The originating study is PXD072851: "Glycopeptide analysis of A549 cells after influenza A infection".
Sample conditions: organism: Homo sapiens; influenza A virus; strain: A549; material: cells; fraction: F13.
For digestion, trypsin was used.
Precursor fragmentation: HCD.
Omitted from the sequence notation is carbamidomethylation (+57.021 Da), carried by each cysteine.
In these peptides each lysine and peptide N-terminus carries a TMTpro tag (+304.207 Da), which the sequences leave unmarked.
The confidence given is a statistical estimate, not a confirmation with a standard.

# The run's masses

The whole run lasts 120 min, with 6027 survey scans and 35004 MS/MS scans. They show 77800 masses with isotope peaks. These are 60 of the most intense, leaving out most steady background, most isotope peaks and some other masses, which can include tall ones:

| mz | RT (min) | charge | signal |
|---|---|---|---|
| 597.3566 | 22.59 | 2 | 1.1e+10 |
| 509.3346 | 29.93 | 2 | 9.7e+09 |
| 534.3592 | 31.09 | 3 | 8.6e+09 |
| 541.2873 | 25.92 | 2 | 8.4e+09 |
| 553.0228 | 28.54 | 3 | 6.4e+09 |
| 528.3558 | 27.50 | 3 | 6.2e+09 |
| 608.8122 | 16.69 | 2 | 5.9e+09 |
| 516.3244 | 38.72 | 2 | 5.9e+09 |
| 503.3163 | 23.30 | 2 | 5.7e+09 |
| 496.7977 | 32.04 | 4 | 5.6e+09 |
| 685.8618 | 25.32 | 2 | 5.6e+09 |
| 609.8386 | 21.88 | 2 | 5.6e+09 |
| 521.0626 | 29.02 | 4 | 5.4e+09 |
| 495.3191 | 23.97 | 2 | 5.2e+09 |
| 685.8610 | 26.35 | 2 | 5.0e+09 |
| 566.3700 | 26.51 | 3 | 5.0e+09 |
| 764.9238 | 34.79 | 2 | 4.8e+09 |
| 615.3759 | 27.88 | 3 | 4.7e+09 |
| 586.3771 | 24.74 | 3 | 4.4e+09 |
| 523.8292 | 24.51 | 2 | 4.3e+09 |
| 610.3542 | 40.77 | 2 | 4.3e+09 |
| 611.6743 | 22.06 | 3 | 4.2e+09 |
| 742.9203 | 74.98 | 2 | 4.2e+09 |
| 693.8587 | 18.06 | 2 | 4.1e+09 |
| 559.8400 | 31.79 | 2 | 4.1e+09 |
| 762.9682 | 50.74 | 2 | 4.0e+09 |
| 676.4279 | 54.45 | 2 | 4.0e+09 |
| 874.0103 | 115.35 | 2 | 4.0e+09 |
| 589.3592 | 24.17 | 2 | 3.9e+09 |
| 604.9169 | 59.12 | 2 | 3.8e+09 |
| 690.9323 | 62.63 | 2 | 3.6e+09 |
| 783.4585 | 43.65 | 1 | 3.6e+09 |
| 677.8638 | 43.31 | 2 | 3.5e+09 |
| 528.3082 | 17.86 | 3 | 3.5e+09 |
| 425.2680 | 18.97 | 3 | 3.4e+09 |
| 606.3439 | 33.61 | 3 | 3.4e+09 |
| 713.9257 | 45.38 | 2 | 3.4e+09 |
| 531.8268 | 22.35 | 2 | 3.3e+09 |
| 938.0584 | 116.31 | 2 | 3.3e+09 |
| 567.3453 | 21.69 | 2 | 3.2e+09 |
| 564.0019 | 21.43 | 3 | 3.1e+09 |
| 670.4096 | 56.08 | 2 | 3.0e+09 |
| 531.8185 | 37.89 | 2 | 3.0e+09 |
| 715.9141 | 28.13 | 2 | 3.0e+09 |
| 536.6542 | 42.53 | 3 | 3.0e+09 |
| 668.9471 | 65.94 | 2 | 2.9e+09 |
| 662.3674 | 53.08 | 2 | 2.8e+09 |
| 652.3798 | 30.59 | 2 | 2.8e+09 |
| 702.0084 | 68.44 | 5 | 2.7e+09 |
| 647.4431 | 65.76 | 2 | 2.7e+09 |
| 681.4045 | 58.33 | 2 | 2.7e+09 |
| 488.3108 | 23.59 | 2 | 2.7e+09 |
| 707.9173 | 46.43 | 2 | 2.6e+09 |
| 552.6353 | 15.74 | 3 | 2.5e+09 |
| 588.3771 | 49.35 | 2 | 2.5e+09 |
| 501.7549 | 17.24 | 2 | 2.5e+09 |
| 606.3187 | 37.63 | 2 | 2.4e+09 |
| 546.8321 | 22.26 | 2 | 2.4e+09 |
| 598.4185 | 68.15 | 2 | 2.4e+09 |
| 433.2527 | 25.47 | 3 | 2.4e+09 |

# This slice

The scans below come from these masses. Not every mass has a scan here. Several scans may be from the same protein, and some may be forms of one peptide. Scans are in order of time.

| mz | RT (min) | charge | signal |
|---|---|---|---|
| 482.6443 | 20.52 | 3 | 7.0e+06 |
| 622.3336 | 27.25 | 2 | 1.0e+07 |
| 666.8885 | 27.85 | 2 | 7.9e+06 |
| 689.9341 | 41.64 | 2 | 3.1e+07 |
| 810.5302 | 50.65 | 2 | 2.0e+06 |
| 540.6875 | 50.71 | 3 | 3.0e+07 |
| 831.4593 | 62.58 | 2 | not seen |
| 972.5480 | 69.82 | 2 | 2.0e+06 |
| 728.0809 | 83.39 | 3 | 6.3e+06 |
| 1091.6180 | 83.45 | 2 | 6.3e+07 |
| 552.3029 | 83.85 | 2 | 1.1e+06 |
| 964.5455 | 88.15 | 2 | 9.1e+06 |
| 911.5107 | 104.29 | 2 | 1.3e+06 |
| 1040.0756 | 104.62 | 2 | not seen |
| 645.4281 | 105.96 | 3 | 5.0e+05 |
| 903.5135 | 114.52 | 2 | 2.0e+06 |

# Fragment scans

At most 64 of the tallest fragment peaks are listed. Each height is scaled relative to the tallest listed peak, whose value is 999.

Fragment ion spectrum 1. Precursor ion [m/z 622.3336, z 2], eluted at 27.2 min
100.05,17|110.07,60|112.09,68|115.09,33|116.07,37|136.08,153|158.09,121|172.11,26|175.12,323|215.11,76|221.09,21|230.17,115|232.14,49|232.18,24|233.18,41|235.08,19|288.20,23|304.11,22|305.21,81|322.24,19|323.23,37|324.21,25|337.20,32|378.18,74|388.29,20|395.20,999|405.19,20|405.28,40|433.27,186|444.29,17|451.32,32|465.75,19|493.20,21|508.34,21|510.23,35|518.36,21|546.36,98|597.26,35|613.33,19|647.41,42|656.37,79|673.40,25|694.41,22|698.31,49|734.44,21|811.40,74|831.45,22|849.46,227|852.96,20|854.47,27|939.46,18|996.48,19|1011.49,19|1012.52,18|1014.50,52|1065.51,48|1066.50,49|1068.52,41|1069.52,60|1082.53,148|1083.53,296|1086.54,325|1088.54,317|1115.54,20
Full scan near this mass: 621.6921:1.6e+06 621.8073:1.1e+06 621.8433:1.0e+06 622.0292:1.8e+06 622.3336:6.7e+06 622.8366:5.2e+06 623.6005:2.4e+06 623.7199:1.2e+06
Annotation:
175.12  y1
232.14  y2
395.20  y3
510.23  y4
597.26  y5
698.31  y6
811.40  y7
433.27  b1
546.36  b2
647.41  b3
734.44  b4
849.46  b5
1012.52  b6
158.09  y1-17
215.11  y2-17
378.18  y3-17
493.20  y4-17
831.45  b5-18
405.28  a1
518.36  a2
613.33  prec-18^2
221.09  internal YG
304.11  internal TSD
112.09  immonium R-17
136.08  immonium Y
305.21  cleaved tag
Suggested sequence: QLTSDYGR
Probability: 0.99

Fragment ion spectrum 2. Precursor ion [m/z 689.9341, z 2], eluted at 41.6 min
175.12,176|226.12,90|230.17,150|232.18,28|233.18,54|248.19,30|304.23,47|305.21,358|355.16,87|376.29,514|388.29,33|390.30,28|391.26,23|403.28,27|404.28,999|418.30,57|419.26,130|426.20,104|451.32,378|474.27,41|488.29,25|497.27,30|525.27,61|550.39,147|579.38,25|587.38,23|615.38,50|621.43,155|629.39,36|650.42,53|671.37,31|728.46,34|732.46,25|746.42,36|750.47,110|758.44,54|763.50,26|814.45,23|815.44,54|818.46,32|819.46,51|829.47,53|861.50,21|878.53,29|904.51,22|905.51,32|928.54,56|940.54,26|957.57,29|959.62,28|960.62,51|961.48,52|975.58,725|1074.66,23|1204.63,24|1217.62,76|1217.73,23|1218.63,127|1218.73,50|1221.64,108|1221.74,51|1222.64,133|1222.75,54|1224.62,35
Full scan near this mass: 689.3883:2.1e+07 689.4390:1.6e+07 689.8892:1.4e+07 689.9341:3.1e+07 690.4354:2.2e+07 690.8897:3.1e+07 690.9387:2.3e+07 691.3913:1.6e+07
Annotation:
451.32  y1
550.39  y2
621.43  y3
750.47  y4
878.53  y5
975.58  y6
488.29  y6^2
404.28  b1
629.39  b3
758.44  b4
829.47  b5
928.54  b6
732.46  y4-18
861.50  y5-17
957.57  y6-18
376.29  a1
226.12  internal PQ
355.16  internal PQE
426.20  internal PQEA
525.27  internal PQEAV
305.21  cleaved tag
Suggested sequence: VPQEAVK
Probability: 0.99
Likely interfering peptide: NPVIAQK (2+), giving y2 579.38, b3 615.38, y3 650.42, b4 728.46, y4 763.50, y6 959.62

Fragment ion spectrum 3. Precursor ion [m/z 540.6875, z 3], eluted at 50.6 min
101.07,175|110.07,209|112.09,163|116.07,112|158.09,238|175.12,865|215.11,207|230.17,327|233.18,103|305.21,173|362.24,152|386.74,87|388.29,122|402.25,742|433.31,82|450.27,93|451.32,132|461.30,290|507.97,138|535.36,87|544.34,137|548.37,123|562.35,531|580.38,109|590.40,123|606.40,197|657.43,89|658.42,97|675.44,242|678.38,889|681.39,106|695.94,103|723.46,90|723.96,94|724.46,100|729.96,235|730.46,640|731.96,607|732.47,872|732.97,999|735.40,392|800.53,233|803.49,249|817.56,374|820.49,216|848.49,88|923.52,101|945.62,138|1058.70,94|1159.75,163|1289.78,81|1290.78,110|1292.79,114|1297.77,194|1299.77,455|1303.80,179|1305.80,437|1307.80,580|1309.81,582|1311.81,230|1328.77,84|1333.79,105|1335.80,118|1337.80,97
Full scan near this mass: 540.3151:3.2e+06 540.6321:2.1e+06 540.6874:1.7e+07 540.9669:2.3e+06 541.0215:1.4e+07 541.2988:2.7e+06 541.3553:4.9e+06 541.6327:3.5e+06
Annotation:
175.12  y1
817.56  y4
945.62  y5
1058.70  y6
1159.75  y7
580.38  y7^2
362.24  b1
461.30  b2
562.35  b3
675.44  b4
803.49  b5
158.09  y1-17
590.40  y2-17
800.53  y4-17
544.34  b3-18
657.43  b4-18
433.31  a2
101.07  immonium Q
112.09  immonium R-17
305.21  cleaved tag
Suggested sequence: GVTIQPLKR
Probability: 0.99

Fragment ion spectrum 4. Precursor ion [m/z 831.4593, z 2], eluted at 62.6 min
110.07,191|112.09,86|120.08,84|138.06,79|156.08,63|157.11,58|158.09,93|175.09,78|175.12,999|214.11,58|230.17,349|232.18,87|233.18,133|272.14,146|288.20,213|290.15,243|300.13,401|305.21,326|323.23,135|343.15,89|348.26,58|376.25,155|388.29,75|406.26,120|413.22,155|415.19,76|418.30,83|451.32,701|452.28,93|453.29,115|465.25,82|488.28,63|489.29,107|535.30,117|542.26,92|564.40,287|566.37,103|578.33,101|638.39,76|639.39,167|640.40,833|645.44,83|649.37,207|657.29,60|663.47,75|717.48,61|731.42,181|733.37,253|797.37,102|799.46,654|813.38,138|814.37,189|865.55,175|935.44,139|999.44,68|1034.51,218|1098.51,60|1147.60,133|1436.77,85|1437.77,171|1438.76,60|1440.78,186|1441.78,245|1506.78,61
Annotation:
451.32  y1
564.40  y2
663.47  y3
865.55  y4
406.26  b1
535.30  b2
797.37  b4
999.44  b5
1098.51  b6
733.37  b4-64
935.44  b5-64
1034.51  b6-64
1147.60  b7-64
799.46  prec-64^2
305.21  cleaved tag
Suggested sequence: TEM[Oxidation]DW[Oxidation]VLK
Probability: 0.90

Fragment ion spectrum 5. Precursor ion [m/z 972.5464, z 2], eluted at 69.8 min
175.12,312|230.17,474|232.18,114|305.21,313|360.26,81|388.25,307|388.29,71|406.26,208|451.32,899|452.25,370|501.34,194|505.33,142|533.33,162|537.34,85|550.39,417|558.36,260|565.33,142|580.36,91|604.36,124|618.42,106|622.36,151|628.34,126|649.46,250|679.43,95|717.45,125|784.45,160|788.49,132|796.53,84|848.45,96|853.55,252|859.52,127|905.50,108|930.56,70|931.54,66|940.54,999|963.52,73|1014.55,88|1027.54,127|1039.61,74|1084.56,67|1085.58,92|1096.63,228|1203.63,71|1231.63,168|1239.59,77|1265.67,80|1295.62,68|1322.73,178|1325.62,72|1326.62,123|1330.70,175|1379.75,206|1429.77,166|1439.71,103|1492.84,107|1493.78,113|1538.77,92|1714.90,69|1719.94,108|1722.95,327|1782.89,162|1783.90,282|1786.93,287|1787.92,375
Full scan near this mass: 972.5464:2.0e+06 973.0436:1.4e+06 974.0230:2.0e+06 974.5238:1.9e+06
Annotation:
451.32  y1
550.39  y2
649.46  y3
796.53  y4
853.55  y5
1039.61  y7
1096.63  y8
1322.73  y10
1379.75  y11
1492.84  y12
452.25  b1
565.33  b2
622.36  b3
848.45  b5
1295.62  b10
1493.78  b12
501.34  b2-64
558.36  b3-64
784.45  b5-64
1027.54  b8-64
1084.56  b9-64
1231.63  b10-64
1330.70  b11-64
1429.77  b12-64
537.34  a2
940.54  prec-64^2
305.21  cleaved tag
Suggested sequence: M[Oxidation]LGPEGGEGFVVK
Probability: 0.99

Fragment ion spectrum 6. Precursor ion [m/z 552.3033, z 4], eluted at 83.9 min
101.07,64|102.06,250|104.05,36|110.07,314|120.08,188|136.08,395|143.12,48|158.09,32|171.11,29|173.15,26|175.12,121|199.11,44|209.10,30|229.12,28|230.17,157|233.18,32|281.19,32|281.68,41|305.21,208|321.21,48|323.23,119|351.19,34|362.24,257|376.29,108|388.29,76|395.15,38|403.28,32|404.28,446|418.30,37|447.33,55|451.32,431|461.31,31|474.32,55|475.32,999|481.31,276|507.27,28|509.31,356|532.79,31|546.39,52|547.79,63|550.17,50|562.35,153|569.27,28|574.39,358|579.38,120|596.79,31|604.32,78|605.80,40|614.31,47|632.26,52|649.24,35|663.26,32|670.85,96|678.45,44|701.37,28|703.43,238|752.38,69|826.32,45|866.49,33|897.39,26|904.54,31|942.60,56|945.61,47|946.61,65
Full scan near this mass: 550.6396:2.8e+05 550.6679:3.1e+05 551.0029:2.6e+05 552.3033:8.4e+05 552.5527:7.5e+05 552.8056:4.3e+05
Annotation:
451.32  y1
579.38  y2
678.45  y3
614.31  y8^2
670.85  y9^2
752.38  y10^2
404.28  b1
475.32  b2
574.39  b3
703.43  b4
866.49  b5
562.35  y2-17
281.68  y2-17^2
605.80  y8-17^2
376.29  a1
447.33  a2
546.39  a3
143.12  internal AV-28
171.11  internal AV
229.12  internal VE
101.07  immonium Q
102.06  immonium E
136.08  immonium Y
305.21  cleaved tag
Suggested sequence: VAVEYLDPSPEVQK + an aluminium ion in place of three protons (+23.958 Da) (site open)
Probability: 0.90

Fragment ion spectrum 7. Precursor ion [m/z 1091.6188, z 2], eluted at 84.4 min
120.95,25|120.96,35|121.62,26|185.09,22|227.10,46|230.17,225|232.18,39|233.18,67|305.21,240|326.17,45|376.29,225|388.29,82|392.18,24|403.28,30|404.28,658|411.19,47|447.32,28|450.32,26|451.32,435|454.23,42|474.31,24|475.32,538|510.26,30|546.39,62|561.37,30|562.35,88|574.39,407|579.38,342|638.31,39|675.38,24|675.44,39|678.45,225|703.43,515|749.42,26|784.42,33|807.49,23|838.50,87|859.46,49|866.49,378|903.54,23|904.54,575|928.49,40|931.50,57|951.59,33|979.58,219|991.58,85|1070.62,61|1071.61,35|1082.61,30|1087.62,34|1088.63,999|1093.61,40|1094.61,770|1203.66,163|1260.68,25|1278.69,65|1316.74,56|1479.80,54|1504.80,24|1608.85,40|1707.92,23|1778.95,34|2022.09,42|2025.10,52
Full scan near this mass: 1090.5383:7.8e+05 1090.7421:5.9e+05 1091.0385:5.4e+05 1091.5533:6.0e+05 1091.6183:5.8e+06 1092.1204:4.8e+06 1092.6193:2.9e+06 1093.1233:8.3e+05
Compared with scan 6, this peptide measures about 23.96 Da lighter. Shared peaks include that scan's b1, b2, b3, b4, b5, y1, y2 and y3.
Annotation:
451.32  y1
579.38  y2
678.45  y3
807.49  y4
904.54  y5
991.58  y6
1088.63  y7
1203.66  y8
1316.74  y9
1479.80  y10
1608.85  y11
1707.92  y12
1778.95  y13
404.28  b1
475.32  b2
574.39  b3
703.43  b4
866.49  b5
979.58  b6
1094.61  b7
1278.69  b9
1504.80  b11
561.37  y2-18
562.35  y2-17
1070.62  y7-18
1071.61  y7-17
1260.68  b9-18
376.29  a1
447.32  a2
546.39  a3
675.44  a4
838.50  a5
951.59  a6
1082.61  prec-18^2
185.09  internal PS
227.10  internal PE
326.17  internal LDP
392.18  internal VEY
411.19  internal PSPE
454.23  internal PEVQ
510.26  internal PSPEV
638.31  internal PSPEVQ
305.21  cleaved tag
Suggested sequence: VAVEYLDPSPEVQK
Probability: 0.99

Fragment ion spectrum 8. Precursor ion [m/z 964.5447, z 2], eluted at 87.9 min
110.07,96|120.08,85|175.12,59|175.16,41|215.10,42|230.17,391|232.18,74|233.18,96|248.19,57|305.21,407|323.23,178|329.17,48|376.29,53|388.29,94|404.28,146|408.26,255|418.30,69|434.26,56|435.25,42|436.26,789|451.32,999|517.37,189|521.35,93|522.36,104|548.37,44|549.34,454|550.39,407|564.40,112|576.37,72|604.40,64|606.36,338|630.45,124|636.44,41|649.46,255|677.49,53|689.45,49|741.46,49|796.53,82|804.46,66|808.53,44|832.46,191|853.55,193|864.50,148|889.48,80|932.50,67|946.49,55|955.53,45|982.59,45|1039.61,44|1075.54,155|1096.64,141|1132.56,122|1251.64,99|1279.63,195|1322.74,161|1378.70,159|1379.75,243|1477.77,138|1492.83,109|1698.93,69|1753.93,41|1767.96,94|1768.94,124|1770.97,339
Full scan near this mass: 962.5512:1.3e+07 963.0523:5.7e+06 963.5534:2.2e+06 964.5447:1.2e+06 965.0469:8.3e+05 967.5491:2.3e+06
Against scan 5, the neutral mass is about 16.00 Da lighter. Shared peaks include that scan's y3, y4, y5, y7, y8, y10, y11 and y12. Moved by the same mass: that scan's b1 to 436.26, b2 to 549.34, b3 to 606.36, b5 to 832.46, b10 to 1279.63.
Annotation:
451.32  y1
550.39  y2
649.46  y3
796.53  y4
853.55  y5
982.59  y6
1039.61  y7
1096.64  y8
1322.74  y10
1379.75  y11
1492.83  y12
436.26  b1
549.34  b2
606.36  b3
832.46  b5
889.48  b6
946.49  b7
1075.54  b8
1132.56  b9
1279.63  b10
1378.70  b11
1477.77  b12
408.26  a1
521.35  a2
804.46  a5
1251.64  a10
955.53  prec-18^2
120.08  immonium F
305.21  cleaved tag
Suggested sequence: MLGPEGGEGFVVK
Probability: 0.99

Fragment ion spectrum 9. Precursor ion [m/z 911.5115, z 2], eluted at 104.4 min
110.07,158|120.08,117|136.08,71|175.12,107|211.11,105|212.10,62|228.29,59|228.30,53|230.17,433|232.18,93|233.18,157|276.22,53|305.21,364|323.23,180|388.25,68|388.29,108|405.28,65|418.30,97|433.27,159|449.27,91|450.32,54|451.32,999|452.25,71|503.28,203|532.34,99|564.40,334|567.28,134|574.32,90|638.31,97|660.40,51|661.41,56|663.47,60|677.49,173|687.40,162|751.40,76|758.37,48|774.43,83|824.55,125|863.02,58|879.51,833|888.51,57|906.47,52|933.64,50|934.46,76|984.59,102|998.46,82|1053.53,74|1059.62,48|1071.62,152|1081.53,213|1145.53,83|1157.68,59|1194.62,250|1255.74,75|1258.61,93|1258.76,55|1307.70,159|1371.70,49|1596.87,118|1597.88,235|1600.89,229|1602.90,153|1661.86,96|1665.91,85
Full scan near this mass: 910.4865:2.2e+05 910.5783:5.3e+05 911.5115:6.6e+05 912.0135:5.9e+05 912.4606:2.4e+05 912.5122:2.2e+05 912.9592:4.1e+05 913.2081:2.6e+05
Annotation:
451.32  y1
564.40  y2
677.49  y3
824.55  y4
984.59  y5
1071.62  y6
1255.74  y8
452.25  b1
567.28  b2
638.31  b3
751.40  b4
998.46  b6
1145.53  b7
1258.61  b8
1371.70  b9
503.28  b2-64
574.32  b3-64
687.40  b4-64
774.43  b5-64
934.46  b6-64
1081.53  b7-64
1194.62  b8-64
1307.70  b9-64
879.51  prec-64^2
120.08  immonium F
305.21  cleaved tag
Suggested sequence: M[Oxidation]DALSCFLIK
Probability: 0.99
Likely interfering peptide: QVQIDGLVVLK (2+), giving b2 532.34, b3 660.40, y3 663.47, b5 888.51, b8 1157.68

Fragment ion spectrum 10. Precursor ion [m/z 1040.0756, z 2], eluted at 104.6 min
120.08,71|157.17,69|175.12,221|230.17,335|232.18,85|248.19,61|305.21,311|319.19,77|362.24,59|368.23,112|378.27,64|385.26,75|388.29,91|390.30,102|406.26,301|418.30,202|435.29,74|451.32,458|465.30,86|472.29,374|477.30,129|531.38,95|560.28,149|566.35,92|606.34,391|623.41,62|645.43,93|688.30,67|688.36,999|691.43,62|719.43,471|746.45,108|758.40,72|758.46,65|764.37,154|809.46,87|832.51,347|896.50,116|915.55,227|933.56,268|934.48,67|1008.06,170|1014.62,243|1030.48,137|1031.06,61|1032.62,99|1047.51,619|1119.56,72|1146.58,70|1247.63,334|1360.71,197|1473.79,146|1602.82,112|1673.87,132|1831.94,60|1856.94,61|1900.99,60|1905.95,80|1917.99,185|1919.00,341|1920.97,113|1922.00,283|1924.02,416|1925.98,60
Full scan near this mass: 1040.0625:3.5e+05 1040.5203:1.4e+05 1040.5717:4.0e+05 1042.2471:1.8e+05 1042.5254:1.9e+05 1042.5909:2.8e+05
Annotation:
175.12  y1
385.26  y3
472.29  y4
688.36  y6
1047.51  y9
1146.58  y10
1247.63  y11
1360.71  y12
1473.79  y13
1602.82  y14
1673.87  y15
406.26  b1
477.30  b2
606.34  b3
719.43  b4
832.51  b5
933.56  b6
1032.62  b7
368.23  y3-17
1030.48  y9-17
915.55  b6-18
1014.62  b7-18
378.27  a1
691.43  a4
1031.06  prec-18^2
120.08  immonium F
305.21  cleaved tag
Suggested sequence: TAELITVPFDSESPIR
Probability: 0.90

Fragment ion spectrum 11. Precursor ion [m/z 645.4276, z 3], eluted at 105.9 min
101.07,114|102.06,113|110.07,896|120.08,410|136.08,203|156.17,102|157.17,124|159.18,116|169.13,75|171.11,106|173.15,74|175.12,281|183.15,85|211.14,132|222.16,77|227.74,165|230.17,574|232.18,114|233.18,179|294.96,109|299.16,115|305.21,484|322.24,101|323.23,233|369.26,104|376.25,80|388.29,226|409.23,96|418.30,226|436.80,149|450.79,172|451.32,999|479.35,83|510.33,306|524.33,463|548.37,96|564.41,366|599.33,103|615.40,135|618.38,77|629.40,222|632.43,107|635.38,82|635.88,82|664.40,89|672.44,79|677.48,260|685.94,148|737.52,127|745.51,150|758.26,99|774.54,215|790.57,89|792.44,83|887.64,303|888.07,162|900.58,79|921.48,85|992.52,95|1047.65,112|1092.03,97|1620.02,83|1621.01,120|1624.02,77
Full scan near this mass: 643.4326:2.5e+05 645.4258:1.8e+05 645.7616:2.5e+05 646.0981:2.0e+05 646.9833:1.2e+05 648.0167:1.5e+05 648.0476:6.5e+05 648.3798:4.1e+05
Annotation:
451.32  y1
564.41  y2
677.48  y3
790.57  y4
737.52  b1
369.26  b1^2
900.58  b2
450.79  b2^2
1047.65  b3
524.33  b3^2
629.40  b5^2
685.94  b6^2
120.08  immonium F
136.08  immonium Y
305.21  cleaved tag
Suggested sequence: KYFPLLLK
Probability: 0.99

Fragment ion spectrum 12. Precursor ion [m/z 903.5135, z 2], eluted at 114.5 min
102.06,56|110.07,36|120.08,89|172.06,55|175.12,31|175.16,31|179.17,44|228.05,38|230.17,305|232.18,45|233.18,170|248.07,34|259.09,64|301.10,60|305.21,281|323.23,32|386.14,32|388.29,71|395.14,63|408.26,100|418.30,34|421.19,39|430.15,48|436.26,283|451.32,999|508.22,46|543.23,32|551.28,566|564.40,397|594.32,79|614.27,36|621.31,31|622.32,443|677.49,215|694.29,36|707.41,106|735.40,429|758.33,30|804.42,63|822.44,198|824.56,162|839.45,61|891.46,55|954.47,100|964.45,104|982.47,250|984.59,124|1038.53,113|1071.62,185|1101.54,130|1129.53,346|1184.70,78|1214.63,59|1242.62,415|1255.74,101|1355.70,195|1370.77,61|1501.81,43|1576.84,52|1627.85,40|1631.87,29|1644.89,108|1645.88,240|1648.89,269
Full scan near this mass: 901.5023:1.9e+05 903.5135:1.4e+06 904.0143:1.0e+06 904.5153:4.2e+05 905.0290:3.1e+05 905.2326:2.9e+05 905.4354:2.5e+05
Relative to scan 9, this peptide measures about 16.00 Da lighter. Shared peaks include scan 9's y1, y2, y3, y4, y5, y6 and y8. Shifted by that mass: that scan's b1 to 436.26, b2 to 551.28, b3 to 622.32, b4 to 735.40, b6 to 982.47.
Annotation:
451.32  y1
564.40  y2
677.49  y3
824.56  y4
984.59  y5
1071.62  y6
1184.70  y7
1255.74  y8
1370.77  y9
436.26  b1
551.28  b2
622.32  b3
735.40  b4
822.44  b5
982.47  b6
1129.53  b7
1242.62  b8
1355.70  b9
804.42  b5-18
964.45  b6-18
408.26  a1
594.32  a3
707.41  a4
954.47  a6
1101.54  a7
1214.63  a8
248.07  internal SC
395.14  internal SCF
421.19  internal CFL
508.22  internal LSCF
120.08  immonium F
305.21  cleaved tag
Suggested sequence: MDALSCFLIK
Probability: 0.99

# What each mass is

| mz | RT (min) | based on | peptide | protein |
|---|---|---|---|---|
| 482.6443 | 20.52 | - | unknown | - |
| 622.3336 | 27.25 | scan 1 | QLTSDYGR | TLN1 |
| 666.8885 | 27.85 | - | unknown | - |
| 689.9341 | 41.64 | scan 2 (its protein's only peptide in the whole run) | VPQEAVK | TDRKH (rests on one peptide) |
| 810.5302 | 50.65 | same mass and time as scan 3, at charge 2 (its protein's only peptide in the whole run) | GVTIQPLKR | MRPL15 (rests on one peptide) |
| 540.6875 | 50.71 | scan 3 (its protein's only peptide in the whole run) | GVTIQPLKR | MRPL15 (rests on one peptide) |
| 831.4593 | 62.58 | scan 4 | TEM[Oxidation]DW[Oxidation]VLK | HNRNPF |
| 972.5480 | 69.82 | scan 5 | M[Oxidation]LGPEGGEGFVVK | HNRNPF |
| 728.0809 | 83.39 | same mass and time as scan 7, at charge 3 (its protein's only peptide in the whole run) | VAVEYLDPSPEVQK | BUB3 (rests on one peptide) |
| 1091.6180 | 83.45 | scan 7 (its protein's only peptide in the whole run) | VAVEYLDPSPEVQK | BUB3 (rests on one peptide) |
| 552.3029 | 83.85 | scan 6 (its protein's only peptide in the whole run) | VAVEYLDPSPEVQK + an aluminium ion in place of three protons (+23.958 Da) (site open) | BUB3 (rests on one peptide) |
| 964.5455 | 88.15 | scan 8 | MLGPEGGEGFVVK | HNRNPF |
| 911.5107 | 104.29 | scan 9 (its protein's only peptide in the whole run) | M[Oxidation]DALSCFLIK | TANC1 (rests on one peptide) |
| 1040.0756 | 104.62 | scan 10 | TAELITVPFDSESPIR | ATAD5 |
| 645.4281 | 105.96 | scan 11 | KYFPLLLK | ATAD5 |
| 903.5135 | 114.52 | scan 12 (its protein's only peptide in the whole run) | MDALSCFLIK | TANC1 (rests on one peptide) |

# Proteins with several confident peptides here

- Scans 4, 5 and 8: 2 peptides of Heterogeneous nuclear ribonucleoprotein F (HNRNPF, P52597). These scans cover residues 2-14 and 91-98 of its 415 residues.
- Scans 10 and 11: 2 peptides of ATPase family AAA domain-containing protein 5 (ATAD5, Q96QE3). These scans cover residues 641-656 and 962-969 of its 1844 residues.